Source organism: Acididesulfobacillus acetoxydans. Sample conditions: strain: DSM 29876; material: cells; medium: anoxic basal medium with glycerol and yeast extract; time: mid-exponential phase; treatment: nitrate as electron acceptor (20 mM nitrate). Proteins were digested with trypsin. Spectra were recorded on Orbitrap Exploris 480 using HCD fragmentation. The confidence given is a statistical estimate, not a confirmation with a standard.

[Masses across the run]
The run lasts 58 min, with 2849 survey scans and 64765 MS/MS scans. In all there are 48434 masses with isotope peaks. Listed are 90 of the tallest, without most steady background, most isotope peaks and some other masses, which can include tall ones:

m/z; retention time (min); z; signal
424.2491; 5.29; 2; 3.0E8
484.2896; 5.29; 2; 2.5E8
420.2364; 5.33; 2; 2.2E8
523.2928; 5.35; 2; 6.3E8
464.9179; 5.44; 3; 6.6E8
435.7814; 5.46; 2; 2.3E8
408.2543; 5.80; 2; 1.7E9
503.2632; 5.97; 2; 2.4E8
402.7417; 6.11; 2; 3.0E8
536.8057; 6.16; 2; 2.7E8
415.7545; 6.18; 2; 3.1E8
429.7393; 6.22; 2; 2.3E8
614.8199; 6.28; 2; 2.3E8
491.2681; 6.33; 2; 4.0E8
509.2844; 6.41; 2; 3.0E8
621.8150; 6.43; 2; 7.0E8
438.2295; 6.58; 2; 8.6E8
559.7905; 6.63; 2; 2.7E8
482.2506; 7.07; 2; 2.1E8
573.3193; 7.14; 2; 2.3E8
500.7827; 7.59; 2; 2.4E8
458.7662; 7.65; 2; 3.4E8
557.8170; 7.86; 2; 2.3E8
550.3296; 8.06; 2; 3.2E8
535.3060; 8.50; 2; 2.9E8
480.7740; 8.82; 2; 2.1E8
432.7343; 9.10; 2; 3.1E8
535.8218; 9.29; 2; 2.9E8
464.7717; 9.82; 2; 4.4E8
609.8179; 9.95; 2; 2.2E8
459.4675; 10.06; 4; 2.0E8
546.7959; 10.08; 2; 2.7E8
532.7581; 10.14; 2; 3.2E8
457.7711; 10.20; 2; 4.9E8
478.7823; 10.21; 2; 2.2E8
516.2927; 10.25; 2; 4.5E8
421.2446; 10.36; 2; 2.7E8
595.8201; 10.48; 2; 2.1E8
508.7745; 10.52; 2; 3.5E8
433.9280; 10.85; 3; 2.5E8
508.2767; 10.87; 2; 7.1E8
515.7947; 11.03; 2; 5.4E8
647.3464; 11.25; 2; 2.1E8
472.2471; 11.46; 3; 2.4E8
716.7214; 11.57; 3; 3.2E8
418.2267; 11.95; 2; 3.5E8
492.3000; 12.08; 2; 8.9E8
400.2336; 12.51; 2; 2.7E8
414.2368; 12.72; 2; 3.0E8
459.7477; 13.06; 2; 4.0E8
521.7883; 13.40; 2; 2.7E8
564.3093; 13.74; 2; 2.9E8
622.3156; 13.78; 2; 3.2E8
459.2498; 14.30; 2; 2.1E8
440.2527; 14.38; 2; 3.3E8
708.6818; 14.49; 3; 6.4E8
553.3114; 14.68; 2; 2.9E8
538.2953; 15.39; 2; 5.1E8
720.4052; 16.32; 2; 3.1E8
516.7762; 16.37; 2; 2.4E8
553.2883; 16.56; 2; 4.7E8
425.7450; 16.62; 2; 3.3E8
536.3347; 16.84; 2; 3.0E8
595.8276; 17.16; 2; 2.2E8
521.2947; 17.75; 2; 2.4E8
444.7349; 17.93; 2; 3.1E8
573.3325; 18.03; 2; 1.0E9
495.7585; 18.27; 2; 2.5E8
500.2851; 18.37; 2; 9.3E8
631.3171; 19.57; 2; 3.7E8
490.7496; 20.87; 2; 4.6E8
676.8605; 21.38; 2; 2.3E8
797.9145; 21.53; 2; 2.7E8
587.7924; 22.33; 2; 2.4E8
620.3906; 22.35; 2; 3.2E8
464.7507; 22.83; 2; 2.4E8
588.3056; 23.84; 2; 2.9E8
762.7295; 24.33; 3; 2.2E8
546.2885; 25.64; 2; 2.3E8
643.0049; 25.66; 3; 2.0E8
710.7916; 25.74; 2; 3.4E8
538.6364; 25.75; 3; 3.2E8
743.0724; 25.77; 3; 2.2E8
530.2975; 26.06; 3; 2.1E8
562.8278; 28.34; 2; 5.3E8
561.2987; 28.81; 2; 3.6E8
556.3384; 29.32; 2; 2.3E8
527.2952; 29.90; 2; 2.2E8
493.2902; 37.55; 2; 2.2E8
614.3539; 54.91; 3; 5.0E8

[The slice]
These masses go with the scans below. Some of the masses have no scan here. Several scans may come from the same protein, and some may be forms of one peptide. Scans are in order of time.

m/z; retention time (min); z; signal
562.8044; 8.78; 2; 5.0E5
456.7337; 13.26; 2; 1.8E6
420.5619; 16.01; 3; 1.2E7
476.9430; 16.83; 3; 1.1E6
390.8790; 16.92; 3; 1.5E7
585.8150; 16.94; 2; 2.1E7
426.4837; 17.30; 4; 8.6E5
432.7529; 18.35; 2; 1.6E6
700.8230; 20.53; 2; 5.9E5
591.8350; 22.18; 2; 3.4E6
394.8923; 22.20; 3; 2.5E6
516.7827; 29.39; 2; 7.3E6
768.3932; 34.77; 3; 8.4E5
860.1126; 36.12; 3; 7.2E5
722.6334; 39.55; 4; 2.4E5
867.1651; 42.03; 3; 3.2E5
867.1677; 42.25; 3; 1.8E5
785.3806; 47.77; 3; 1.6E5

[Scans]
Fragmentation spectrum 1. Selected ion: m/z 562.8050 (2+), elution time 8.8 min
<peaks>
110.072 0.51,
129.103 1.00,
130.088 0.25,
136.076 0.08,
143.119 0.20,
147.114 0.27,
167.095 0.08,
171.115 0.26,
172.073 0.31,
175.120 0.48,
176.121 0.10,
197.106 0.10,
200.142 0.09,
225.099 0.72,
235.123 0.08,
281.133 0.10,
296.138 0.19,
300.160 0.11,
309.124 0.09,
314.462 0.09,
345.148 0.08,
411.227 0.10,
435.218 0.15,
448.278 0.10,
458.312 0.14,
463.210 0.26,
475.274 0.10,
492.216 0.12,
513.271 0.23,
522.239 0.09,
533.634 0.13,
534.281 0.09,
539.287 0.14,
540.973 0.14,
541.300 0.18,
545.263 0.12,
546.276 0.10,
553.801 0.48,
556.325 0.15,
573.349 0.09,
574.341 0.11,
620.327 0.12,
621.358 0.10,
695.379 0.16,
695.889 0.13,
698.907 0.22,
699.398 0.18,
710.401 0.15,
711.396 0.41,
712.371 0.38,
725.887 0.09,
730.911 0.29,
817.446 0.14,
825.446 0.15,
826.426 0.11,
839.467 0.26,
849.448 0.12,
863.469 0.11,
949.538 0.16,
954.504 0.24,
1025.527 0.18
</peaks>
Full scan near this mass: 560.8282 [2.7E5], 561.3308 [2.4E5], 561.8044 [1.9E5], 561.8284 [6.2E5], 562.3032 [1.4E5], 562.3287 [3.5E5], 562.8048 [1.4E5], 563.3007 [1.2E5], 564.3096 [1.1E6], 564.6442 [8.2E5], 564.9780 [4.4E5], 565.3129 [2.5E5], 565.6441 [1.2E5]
Candidate: VAEIHEGIEK
Est. probability: 0.99
Labelled peaks:
129.10 → y1-H2O
110.07 → Imm-H
553.80 → precursor-H2O++
712.37 → y6
147.11 → y1
171.12 → b2
130.09 → y1-NH3
954.50 → y8
513.27 → y9++
143.12 → a2
1025.53 → y9
825.45 → y7
849.45 → b8
300.16 → b3

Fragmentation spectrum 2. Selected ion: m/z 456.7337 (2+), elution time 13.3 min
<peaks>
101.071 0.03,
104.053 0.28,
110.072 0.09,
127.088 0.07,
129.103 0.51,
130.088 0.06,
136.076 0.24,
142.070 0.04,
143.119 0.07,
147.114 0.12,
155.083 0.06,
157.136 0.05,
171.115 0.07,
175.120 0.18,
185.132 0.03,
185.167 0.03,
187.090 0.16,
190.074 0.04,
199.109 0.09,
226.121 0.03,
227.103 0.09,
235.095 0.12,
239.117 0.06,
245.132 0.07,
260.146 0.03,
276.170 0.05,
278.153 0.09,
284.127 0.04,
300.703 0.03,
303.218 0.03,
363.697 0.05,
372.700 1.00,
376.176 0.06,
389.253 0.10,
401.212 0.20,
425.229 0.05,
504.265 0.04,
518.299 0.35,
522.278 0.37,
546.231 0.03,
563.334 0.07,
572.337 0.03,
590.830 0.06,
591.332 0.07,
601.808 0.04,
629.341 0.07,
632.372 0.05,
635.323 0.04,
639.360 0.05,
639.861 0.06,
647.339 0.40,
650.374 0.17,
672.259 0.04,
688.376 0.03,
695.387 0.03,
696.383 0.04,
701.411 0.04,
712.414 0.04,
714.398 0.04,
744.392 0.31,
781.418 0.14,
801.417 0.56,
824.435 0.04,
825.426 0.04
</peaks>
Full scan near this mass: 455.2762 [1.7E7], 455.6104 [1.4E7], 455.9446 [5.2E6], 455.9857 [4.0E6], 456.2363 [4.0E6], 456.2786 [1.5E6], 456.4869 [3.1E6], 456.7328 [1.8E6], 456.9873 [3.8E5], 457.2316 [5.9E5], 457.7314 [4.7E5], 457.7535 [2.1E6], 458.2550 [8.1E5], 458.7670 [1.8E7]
Candidate: MMKPFMK
Est. probability: 0.99
Labelled peaks:
129.10 → y1-H2O
522.28 → y4
104.05 → Imm-M
650.37 → y5
781.42 → y6
235.10 → a2
147.11 → y1
278.15 → y2
130.09 → y1-NH3
425.23 → y3
504.27 → y4-H2O
260.15 → y2-H2O

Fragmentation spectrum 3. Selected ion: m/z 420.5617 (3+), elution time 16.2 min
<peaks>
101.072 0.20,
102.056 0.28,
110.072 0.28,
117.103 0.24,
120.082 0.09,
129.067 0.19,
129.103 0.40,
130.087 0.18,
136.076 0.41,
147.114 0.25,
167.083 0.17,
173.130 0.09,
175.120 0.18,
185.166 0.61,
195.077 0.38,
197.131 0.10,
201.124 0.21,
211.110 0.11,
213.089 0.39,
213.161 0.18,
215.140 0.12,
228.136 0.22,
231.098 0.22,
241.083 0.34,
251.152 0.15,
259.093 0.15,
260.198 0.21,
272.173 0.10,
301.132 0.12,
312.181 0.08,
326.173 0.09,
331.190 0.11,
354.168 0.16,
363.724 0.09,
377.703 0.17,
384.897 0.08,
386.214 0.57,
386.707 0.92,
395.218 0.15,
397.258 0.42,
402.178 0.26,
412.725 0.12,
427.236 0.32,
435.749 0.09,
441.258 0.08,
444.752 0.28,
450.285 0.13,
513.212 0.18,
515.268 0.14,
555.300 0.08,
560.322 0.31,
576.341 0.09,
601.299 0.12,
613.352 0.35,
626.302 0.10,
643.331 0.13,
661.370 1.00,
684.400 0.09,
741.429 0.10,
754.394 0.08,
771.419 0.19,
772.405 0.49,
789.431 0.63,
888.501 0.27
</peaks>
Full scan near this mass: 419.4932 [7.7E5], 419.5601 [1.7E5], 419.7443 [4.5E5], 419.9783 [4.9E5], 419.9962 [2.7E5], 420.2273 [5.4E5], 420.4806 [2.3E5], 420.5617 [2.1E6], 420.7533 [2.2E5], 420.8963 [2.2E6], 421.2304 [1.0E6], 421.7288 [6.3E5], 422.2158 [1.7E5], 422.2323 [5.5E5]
Candidate: EEIVQTYHLK
Est. probability: 0.99
Labelled peaks:
661.37 → y5
386.71 → y6-NH3++
789.43 → y6
185.17 → int(IV-CO)
386.21 → y6-H2O++
772.41 → y6-NH3
397.26 → y3
136.08 → Imm-Y
129.10 → y1-H2O
241.08 → b2-H2O
560.32 → y4
102.06 → a1
110.07 → Imm-H
444.75 → y7++
888.50 → y7
402.18 → int(TYH)
147.11 → y1
228.14 → int(VQ)
231.10 → a2
260.20 → y2
101.07 → Imm-Q
771.42 → y6-H2O
130.09 → y1-NH3
213.16 → int(IV)
354.17 → b3-H2O
395.22 → y6++
259.09 → b2
251.15 → int(HL)
515.27 → int(TYHL)
301.13 → int(YH)
331.19 → y5++
435.75 → y7-H2O++

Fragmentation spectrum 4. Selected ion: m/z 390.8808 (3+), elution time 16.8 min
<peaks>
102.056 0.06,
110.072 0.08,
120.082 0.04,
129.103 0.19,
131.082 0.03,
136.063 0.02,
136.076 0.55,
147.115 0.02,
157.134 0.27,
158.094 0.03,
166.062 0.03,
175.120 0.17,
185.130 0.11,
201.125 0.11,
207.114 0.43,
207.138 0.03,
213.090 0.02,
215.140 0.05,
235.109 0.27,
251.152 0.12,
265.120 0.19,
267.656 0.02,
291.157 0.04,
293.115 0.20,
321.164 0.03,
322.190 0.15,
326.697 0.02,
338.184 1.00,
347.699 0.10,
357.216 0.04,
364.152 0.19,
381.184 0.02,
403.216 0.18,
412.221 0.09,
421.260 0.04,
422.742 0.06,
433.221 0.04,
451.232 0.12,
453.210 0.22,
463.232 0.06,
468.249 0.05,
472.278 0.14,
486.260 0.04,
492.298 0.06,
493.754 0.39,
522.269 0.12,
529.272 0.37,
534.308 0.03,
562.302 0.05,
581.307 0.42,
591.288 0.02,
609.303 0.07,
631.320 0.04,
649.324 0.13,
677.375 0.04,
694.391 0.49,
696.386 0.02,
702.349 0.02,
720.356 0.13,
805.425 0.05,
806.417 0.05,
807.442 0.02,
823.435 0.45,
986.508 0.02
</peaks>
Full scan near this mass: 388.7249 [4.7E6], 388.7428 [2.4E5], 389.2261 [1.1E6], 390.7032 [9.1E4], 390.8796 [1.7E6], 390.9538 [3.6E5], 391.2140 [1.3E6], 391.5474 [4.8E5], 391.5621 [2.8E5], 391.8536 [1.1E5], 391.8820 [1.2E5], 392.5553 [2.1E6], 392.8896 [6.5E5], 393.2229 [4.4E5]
Candidate: LAYEIKDYR
Est. probability: 0.99
Labelled peaks:
338.18 → y2
136.08 → Imm-Y
694.39 → y5
823.44 → y6
207.11 → int(AY-CO)
581.31 → y4
493.75 → y7++
529.27 → y8++
235.11 → int(AY)
157.13 → a2
453.21 → y3
293.12 → int(YE)
364.15 → int(AYE)
265.12 → int(YE-CO)
403.22 → y6-H2O++
175.12 → y1
185.13 → b2
347.70 → y5++
412.22 → y6++
102.06 → Imm-E
805.43 → y6-H2O
357.22 → int(IKD)
291.16 → y4++
486.26 → int(EIKD)
158.09 → y1-NH3
986.51 → y7
Likely interfering peptide: LHPDVSAEFR/3 at m/z 390.87, with b2 251.15, y2 322.19, y3 451.23, b4 463.23, y4 522.27, b5 562.30, y5 609.30

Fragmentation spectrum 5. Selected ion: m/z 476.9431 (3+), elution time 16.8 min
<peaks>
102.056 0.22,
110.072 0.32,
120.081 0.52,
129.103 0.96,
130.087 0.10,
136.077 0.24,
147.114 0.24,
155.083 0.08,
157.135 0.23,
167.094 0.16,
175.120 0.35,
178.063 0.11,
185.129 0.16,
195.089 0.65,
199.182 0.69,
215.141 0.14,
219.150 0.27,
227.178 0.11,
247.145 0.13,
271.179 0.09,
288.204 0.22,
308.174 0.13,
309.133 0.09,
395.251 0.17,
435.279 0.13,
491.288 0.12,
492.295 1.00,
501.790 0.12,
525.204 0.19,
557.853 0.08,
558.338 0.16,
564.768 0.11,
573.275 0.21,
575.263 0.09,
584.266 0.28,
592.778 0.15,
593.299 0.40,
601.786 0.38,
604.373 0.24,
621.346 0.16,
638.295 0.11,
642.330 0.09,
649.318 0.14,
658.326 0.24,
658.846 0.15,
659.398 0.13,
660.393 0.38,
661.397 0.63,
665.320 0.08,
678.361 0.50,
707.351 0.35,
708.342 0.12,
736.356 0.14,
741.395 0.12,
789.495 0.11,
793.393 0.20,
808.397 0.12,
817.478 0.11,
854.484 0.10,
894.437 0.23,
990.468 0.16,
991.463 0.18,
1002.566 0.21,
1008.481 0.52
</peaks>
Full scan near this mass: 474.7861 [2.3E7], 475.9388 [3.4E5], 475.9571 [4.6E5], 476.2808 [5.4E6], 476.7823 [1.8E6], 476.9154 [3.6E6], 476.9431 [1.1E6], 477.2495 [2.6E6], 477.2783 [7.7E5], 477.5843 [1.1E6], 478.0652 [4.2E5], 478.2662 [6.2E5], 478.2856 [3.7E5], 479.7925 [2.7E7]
Candidate: LAEIGQNVLSEKK
Est. probability: 0.90
Labelled peaks:
129.10 → y1-H2O
604.37 → y5
147.11 → y1
157.14 → a2
102.06 → Imm-E
1002.57 → y9
185.13 → b2
558.34 → y10++
501.79 → y9++
491.29 → y4
817.48 → y7
130.09 → y1-NH3
Likely interfering peptide: LIGHNTDGEGFIR/3 at m/z 476.92, with y1 175.12, b2 227.18, y2 288.20, y4 492.30, y6 678.36, y7 793.39, b8 808.40, y8 894.44, y9 1008.48

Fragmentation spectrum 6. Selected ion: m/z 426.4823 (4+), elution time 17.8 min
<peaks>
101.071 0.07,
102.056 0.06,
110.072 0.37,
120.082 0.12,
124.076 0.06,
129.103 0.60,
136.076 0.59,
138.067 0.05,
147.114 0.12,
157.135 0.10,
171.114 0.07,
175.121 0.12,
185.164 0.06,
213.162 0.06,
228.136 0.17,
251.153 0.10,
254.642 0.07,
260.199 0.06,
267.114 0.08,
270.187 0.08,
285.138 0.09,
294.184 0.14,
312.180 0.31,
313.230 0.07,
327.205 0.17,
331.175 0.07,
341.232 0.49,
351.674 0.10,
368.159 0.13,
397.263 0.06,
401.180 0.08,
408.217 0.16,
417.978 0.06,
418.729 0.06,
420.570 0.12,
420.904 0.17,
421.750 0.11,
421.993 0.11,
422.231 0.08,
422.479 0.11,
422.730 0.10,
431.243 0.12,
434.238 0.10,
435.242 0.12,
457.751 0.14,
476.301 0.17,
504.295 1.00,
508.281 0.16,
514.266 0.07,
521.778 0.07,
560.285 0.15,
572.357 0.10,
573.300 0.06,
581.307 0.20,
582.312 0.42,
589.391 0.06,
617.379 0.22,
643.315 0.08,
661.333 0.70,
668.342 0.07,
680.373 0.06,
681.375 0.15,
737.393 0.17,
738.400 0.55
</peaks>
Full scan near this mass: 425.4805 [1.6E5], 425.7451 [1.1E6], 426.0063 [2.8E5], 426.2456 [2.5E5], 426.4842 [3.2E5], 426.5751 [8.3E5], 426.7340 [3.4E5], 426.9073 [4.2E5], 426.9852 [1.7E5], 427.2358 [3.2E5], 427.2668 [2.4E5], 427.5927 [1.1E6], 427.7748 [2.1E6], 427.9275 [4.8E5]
Compared with scan 3, this peptide measures about 443.24 Da heavier. Recurring here: that scan's y1, y2 and y3.
Candidate: MRREEIVQTYHLK
Est. probability: 0.99
Labelled peaks:
129.10 → y1-H2O
136.08 → Imm-Y
110.07 → Imm-H
408.22 → b6++
457.75 → b7++
147.11 → y1
422.48 → precursor-NH3++++ M+1
351.67 → b5++
422.73 → precursor-NH3++++ M+2
422.23 → precursor-NH3++++
101.07 → Imm-Q
521.78 → b8++
397.26 → y3
260.20 → y2
102.06 → Imm-E
573.30 → b4

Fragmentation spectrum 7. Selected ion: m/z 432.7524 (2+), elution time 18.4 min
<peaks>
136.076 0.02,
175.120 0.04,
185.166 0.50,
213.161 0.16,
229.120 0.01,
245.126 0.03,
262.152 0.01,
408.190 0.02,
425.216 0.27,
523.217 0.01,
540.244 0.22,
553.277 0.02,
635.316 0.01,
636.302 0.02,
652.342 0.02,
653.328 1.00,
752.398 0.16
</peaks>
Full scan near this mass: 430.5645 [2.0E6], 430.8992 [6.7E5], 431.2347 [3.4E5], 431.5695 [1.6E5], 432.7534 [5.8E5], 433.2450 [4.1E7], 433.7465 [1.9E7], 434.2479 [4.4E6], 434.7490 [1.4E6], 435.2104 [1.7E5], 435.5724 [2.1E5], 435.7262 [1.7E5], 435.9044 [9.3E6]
Candidate: VLVGFSSR
Est. probability: 0.99
Labelled peaks:
185.17 → a2
213.16 → b2
175.12 → y1
245.13 → y2-NH3
652.34 → y6
553.28 → y5
635.32 → y6-NH3
262.15 → y2
Likely interfering peptide: LVLDYSR/2 at m/z 433.24, with y3 425.22, y4 540.24, y5 653.33, y6 752.40

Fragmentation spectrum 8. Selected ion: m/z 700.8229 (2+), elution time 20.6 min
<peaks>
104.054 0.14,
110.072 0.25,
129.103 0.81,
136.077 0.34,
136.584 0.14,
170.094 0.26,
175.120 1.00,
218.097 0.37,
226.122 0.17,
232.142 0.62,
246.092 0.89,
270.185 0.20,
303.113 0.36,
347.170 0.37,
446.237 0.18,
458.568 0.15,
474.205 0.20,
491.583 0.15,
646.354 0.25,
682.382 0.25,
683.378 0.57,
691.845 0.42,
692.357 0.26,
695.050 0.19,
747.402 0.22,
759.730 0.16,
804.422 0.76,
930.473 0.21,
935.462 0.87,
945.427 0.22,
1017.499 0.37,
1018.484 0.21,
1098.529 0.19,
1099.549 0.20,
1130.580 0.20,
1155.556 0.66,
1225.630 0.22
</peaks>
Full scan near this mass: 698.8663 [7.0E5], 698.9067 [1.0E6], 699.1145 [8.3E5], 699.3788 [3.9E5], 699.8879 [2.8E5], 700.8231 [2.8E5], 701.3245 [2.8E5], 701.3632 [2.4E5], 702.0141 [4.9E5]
Candidate: NMGYMGTTVVN(deam)GR
Est. probability: 0.99
Labelled peaks:
175.12 → y1
246.09 → b2
935.46 → y9
804.42 → y8
1155.56 → y11
232.14 → y2
347.17 → y3
218.10 → a2
303.11 → b3
136.08 → Imm-Y
646.35 → y6
747.40 → y7
1098.53 → y10
446.24 → y4
104.05 → Imm-M

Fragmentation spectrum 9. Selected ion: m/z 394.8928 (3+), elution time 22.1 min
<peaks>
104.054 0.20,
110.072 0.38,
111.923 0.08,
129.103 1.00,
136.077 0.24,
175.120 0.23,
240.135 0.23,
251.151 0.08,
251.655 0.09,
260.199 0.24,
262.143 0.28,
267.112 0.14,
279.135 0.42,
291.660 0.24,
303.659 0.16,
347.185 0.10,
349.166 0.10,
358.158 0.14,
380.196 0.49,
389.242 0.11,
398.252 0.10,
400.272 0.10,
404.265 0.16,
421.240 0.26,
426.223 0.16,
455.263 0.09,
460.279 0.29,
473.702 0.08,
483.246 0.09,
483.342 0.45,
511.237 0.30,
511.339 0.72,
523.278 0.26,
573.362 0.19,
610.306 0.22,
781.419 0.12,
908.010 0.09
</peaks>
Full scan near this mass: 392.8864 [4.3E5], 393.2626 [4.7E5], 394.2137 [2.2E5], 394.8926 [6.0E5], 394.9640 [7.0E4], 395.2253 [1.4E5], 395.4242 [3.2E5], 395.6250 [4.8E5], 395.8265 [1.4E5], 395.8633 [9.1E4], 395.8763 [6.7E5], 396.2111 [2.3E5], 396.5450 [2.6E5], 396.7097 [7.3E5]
Candidate: LEHMVLAEKL
Est. probability: 0.99
Labelled peaks:
380.20 → b3
110.07 → Imm-H
511.24 → b4
460.28 → y4
260.20 → y2
610.31 → b5
104.05 → Imm-M
573.36 → y5
389.24 → y3

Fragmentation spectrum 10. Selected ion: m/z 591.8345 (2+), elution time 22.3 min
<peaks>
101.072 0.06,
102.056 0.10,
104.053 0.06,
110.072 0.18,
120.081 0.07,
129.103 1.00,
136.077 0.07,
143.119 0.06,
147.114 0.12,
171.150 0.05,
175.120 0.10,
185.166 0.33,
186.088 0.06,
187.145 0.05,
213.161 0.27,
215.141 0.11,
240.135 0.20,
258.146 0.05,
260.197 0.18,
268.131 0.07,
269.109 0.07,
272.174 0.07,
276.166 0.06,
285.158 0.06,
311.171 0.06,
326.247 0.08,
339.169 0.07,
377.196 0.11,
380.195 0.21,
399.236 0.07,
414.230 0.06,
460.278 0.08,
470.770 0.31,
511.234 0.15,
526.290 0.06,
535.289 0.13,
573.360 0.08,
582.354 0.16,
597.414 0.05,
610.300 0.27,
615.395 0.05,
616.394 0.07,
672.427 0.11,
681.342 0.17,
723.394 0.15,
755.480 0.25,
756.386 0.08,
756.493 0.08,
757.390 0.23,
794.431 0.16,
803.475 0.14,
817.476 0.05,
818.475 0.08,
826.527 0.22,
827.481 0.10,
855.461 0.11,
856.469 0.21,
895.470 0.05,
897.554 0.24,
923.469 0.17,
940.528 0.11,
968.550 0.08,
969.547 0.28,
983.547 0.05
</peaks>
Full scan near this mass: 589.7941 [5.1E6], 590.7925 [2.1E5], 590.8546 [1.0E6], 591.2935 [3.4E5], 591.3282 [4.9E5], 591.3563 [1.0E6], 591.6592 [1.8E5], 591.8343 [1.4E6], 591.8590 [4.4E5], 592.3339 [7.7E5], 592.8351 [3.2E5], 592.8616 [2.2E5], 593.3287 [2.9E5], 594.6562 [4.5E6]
Same neutral mass as scan 9, at another charge and at about the same time. Shared peaks include scan 9's b3, b4, b5, y2, y4 and y5.
Candidate: LEHMVLAEKL
Est. probability: 0.99
Labelled peaks:
470.77 → y8++
610.30 → b5
380.20 → b3
260.20 → y2
110.07 → Imm-H
923.47 → b8
794.43 → b7
723.39 → b6
511.23 → b4
803.48 → y7
535.29 → y9++
215.14 → a2
940.53 → y8
672.43 → y6
102.06 → Imm-E
573.36 → y5
460.28 → y4
104.05 → Imm-M
526.29 → b9++
895.47 → a8
Likely interfering peptide: QGVAAGTIVIPR/2 at m/z 591.36, with y1 175.12, b2 186.09, y2 272.17, b3 285.16, y5 597.41, y7 755.48, y9 897.55

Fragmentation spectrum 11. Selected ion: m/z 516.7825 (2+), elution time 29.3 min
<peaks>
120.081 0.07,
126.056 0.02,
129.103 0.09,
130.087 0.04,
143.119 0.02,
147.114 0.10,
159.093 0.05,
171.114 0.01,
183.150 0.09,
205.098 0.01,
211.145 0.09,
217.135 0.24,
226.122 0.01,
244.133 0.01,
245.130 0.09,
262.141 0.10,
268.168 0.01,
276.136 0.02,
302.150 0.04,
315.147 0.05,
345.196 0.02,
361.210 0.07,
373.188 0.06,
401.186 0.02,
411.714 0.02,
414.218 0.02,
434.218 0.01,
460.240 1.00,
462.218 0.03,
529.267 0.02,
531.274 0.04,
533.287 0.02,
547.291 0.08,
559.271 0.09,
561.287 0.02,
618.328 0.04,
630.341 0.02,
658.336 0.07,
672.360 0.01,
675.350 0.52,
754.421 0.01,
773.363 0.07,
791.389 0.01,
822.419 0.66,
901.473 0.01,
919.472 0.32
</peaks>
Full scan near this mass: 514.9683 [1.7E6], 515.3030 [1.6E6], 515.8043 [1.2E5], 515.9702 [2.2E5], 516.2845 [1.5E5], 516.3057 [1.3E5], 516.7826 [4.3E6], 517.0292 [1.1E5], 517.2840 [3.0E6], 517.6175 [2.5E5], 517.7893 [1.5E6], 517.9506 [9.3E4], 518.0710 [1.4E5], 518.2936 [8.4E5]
Candidate: IPFGAWVDK
Est. probability: 0.99
Labelled peaks:
460.24 → y8++
822.42 → y7
675.35 → y6
919.47 → y8
217.14 → int(PF-CO)
262.14 → y2
147.11 → y1
183.15 → a2
559.27 → int(PFGAW)
211.15 → b2
245.13 → int(PF)
129.10 → y1-H2O
547.29 → y4
120.08 → Imm-F
361.21 → y3
658.34 → int(PFGAWV)
373.19 → int(PFGA)
159.09 → Imm-W
315.15 → int(GAW)
618.33 → y5
130.09 → y1-NH3
302.15 → int(PFG)
462.22 → int(FGAW)
414.22 → int(GAWV)
401.19 → int(WVD)
276.14 → int(FGA)
411.71 → y7++
672.36 → b6
205.10 → int(FG)
244.13 → y2-H2O

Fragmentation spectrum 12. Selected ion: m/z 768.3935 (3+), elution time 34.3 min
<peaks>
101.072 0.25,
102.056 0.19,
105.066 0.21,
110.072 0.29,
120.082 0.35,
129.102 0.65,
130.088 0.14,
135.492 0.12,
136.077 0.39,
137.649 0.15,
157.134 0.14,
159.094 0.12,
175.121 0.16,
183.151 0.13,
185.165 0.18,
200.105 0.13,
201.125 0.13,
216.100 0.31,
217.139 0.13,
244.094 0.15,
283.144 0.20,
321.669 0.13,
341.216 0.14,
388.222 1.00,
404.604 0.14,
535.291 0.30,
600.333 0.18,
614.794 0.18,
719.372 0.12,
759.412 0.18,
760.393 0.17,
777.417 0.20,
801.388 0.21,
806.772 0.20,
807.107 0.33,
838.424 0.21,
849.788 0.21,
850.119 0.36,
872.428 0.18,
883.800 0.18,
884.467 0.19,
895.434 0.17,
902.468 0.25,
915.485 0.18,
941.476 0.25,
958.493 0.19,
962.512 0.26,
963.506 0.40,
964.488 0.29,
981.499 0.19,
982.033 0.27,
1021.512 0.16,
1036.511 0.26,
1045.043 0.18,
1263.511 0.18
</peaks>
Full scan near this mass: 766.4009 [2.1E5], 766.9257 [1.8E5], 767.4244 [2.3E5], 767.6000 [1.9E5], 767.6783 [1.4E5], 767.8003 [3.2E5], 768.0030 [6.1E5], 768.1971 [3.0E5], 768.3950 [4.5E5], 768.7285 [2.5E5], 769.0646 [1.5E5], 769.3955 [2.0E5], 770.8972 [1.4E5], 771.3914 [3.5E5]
Candidate: SQEEAKQIAQDLGQELFPSGK
Est. probability: 0.90
Labelled peaks:
388.22 → y4
129.10 → y1-H2O
120.08 → Imm-F
216.10 → b2
535.29 → y5
962.51 → y9
101.07 → Imm-Q
801.39 → b7
777.42 → y7
958.49 → b17++
102.06 → Imm-E
614.79 → b11++
759.41 → y7-H2O
915.49 → y17++
760.39 → y7-NH3
130.09 → y1-NH3

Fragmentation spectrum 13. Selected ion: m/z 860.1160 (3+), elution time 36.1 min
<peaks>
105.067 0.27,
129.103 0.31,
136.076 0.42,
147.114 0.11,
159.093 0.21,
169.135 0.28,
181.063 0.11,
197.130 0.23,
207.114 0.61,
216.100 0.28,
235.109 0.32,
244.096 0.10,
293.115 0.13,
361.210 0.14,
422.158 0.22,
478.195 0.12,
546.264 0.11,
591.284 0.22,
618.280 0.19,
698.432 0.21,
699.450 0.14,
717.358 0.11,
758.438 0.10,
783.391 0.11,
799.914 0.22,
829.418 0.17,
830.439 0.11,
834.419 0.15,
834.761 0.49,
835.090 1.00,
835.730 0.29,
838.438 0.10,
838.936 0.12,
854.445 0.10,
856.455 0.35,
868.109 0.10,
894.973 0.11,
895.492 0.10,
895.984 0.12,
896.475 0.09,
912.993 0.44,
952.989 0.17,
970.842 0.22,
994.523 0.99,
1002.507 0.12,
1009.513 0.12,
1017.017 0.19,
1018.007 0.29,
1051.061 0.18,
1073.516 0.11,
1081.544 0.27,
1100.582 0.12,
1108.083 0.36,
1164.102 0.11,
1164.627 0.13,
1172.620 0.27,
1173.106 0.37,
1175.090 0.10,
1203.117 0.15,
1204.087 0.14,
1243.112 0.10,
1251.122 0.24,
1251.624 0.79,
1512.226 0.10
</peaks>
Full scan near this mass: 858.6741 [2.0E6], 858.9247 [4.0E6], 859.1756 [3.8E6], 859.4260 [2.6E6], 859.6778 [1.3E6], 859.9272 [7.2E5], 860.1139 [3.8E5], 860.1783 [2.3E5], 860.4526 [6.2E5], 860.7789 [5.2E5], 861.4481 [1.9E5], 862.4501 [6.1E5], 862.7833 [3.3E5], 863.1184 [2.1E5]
Candidate: AYENLYIIRPDLDDEALAAAVDK
Est. probability: 0.98
Labelled peaks:
994.52 → y18++
207.11 → a2
912.99 → y17++
136.08 → Imm-Y
1108.08 → y20++
856.46 → y16++
235.11 → b2
129.10 → y1-H2O
1172.62 → y21++
799.91 → y15++
591.28 → b5
1051.06 → y19++
361.21 → y3
478.20 → b4
1002.51 → y10
1164.10 → y21-NH3++
147.11 → y1
854.45 → precursor-NH3+++
758.44 → y8

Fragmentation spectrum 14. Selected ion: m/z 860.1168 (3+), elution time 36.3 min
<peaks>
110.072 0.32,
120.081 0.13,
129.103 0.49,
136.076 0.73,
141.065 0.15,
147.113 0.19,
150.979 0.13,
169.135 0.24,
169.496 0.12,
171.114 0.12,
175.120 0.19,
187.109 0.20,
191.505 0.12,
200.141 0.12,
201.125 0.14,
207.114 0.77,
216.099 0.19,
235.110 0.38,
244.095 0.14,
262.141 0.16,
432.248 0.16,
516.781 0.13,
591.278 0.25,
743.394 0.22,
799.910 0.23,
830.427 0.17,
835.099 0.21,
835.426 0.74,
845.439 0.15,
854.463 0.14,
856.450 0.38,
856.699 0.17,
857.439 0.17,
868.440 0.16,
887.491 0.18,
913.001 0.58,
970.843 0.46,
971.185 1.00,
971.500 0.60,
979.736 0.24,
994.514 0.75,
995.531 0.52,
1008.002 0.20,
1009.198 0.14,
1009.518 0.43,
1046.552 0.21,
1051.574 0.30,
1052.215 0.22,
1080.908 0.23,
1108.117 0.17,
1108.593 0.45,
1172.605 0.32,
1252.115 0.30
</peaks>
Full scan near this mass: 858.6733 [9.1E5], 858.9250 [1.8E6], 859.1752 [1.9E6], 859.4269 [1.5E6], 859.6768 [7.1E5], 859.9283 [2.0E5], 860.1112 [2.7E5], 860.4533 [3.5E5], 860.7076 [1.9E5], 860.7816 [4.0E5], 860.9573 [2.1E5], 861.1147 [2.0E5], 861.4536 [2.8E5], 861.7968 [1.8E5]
Same precursor as scan 13 and at about the same time. Shared peaks include scan 13's b2, b5, y1, y15++, y16++, y17++, y18++ and y21++.
Candidate: AYENLYIIRPDLDDEALAAAVDK
Est. probability: 0.90
Labelled peaks:
207.11 → a2
994.51 → y18++
136.08 → Imm-Y
913.00 → y17++
129.10 → y1-H2O
856.45 → y16++
235.11 → b2
1172.61 → y21++
591.28 → b5
799.91 → y15++
147.11 → y1
887.49 → y9
262.14 → y2
432.25 → y4

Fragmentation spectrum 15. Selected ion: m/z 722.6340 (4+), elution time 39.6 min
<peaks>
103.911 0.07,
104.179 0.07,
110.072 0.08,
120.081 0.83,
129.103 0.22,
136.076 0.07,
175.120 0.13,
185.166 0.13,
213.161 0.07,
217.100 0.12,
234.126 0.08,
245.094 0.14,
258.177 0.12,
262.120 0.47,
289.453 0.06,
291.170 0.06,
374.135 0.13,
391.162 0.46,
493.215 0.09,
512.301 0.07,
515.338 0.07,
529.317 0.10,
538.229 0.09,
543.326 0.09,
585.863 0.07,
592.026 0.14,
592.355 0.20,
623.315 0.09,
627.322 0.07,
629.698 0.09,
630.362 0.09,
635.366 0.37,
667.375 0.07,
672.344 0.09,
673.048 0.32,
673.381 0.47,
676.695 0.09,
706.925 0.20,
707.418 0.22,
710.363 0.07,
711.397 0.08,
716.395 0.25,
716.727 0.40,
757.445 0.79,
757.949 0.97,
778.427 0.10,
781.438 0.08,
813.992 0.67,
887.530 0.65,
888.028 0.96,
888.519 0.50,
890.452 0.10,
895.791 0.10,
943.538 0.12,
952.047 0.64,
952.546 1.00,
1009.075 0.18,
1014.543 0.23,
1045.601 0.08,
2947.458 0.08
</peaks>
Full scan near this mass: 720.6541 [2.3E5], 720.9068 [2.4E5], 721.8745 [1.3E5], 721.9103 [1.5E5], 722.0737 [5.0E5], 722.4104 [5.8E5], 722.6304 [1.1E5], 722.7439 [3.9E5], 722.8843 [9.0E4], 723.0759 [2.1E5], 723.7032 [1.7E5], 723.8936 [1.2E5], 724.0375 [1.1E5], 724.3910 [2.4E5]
Candidate: unidentified

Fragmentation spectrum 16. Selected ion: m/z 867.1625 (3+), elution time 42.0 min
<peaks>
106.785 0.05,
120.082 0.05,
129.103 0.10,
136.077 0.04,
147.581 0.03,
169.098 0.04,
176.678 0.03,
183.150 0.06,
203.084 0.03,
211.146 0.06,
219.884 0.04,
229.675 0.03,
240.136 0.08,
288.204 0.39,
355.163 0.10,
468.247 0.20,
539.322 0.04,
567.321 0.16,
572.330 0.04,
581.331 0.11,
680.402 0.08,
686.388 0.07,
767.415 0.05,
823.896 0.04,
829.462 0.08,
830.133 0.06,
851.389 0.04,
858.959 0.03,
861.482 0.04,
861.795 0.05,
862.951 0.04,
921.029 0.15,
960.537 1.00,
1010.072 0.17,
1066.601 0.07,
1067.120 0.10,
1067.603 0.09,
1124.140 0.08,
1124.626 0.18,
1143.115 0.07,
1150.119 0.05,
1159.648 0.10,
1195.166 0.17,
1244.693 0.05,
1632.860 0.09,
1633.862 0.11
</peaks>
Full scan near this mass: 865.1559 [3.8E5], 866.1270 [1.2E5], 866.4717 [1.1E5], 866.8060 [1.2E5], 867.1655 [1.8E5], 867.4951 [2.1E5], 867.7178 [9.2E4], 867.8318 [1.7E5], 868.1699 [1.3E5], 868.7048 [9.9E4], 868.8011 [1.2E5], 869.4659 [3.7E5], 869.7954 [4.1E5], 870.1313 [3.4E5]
Candidate: IPAADLVPGDIVLLEAGDRIPADLR
Est. probability: 0.90
Labelled peaks:
960.54 → y18++
288.20 → y2
468.25 → b5
1195.17 → y23++
1010.07 → y19++
567.32 → int(PAADLV)
581.33 → b6
1159.65 → y22++
355.16 → int(PAAD)
680.40 → b7
240.14 → int(PAA)
1124.14 → y21++
829.46 → y24+++
1066.60 → y20++
211.15 → b2
183.15 → a2
861.48 → precursor-NH3+++
169.10 → int(PA)

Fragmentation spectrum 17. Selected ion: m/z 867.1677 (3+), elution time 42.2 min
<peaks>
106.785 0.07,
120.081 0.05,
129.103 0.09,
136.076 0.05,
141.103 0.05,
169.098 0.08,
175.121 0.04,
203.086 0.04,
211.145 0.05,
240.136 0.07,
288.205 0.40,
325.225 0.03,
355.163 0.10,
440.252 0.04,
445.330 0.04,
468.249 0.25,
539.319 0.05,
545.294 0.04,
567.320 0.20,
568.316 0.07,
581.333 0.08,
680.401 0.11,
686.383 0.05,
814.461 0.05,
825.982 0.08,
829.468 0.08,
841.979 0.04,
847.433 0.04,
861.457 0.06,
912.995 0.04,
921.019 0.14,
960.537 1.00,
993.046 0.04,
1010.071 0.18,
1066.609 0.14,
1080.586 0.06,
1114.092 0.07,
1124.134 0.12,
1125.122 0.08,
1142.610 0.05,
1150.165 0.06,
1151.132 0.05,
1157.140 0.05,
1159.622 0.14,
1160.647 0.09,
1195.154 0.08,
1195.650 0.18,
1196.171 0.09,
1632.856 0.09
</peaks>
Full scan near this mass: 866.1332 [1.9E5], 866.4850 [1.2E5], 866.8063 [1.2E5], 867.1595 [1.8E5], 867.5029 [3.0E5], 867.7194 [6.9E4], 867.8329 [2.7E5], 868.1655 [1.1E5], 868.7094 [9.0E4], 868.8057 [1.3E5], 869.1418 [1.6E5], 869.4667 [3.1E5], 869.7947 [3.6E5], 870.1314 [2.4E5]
Same precursor as scan 16 and at about the same time. Shared peaks include that scan's b7, y2, y18++, y19++, y20++, y21++, y23++ and y24+++.
Candidate: IPAADLVPGDIVLLEAGDRIPADLR
Est. probability: 0.90
Labelled peaks:
960.54 → y18++
288.21 → y2
468.25 → b5
567.32 → int(PAADLV)
1010.07 → y19++
1195.65 → y23++ M+1
1066.61 → y20++
1124.13 → y21++
680.40 → b7
355.16 → int(PAAD)
829.47 → y24+++
581.33 → b6
169.10 → int(PA)
1195.15 → y23++
825.98 → y15++
240.14 → int(PAA)
211.15 → b2
1151.13 → y22-NH3++
141.10 → int(PA-CO)
440.25 → a5
175.12 → y1

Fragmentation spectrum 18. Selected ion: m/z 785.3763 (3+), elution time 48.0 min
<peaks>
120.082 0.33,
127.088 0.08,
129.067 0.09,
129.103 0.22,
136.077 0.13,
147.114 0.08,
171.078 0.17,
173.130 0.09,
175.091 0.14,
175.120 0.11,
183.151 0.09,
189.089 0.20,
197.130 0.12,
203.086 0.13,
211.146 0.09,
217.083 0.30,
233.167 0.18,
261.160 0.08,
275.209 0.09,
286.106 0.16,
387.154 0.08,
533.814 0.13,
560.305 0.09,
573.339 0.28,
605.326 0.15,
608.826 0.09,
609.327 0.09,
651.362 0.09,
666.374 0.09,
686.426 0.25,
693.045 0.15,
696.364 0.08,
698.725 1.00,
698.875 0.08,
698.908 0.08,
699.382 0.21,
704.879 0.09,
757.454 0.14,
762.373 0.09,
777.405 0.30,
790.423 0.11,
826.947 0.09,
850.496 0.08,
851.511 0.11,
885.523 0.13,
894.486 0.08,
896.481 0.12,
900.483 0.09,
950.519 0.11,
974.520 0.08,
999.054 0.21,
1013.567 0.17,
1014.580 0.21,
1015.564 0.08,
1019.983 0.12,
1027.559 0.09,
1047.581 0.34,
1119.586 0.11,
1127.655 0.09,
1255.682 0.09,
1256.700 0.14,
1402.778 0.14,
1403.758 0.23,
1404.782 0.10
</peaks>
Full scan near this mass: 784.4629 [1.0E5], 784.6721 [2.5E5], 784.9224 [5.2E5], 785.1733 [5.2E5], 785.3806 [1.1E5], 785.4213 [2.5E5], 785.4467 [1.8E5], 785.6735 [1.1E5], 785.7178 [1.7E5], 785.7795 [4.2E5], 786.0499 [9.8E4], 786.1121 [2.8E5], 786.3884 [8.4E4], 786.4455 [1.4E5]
Candidate: no reliable match

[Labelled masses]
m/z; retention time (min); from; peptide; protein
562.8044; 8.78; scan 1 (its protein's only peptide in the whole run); VAEIHEGIEK; 1-deoxy-D-xylulose-5-phosphate synthase (A0A8S0WR23) (rests on one peptide)
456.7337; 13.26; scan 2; MMKPFMK; S-adenosyl-L-methionine-dependent methyltransferase (A0A8S0X6D3)
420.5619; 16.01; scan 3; EEIVQTYHLK; Major facilitator super MFS 1 (A0A8S0WX38)
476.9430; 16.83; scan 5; LAEIGQNVLSEKK; P-type Ca(2+) transporter (A0A8S0W547)
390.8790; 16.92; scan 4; LAYEIKDYR; rpsF
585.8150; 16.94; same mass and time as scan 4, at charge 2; LAYEIKDYR; rpsF
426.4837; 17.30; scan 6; MRREEIVQTYHLK; Major facilitator super MFS 1 (A0A8S0WX38)
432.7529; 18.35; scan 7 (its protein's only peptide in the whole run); VLVGFSSR; Uncharacterized protein (A0A8S0XB36) (rests on one peptide)
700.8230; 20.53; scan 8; NMGYMGTTVVN(deam)GR; P-type Ca(2+) transporter (A0A8S0W547)
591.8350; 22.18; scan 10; LEHMVLAEKL; S-adenosyl-L-methionine-dependent methyltransferase (A0A8S0X6D3)
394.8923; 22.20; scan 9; LEHMVLAEKL; S-adenosyl-L-methionine-dependent methyltransferase (A0A8S0X6D3)
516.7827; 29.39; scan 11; IPFGAWVDK; Major facilitator super MFS 1 (A0A8S0WX38)
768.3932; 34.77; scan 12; SQEEAKQIAQDLGQELFPSGK; Major facilitator super MFS 1 (A0A8S0WX38)
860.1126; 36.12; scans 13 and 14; AYENLYIIRPDLDDEALAAAVDK; rpsF
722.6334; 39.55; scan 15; unknown; -
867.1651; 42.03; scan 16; IPAADLVPGDIVLLEAGDRIPADLR; P-type Ca(2+) transporter (A0A8S0W547)
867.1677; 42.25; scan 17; IPAADLVPGDIVLLEAGDRIPADLR; P-type Ca(2+) transporter (A0A8S0W547)
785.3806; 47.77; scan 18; unknown; -

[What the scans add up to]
- Scans 2, 9 and 10: 2 peptides of S-adenosyl-L-methionine-dependent methyltransferase (DEACI_2811, A0A8S0X6D3). These scans cover residues 113-119 and 343-352 of its 352 residues.
- Scans 3, 6, 11 and 12: 4 peptides of Major facilitator super MFS 1 (DEACI_1354, A0A8S0WX38). These scans cover residues 1-13, 71-79 and 217-237 of its 433 residues.
- Scans 4, 13 and 14: 2 peptides of Small ribosomal subunit protein bS6 (rpsF, A0A8S0X354). These scans cover residues 3-25 and 48-56 of its 95 residues.
- Scans 5, 8, 16 and 17: 3 peptides of P-type Ca(2+) transporter (DEACI_0138, A0A8S0W547). These scans cover residues 54-66, 149-173 and 213-225 of its 930 residues.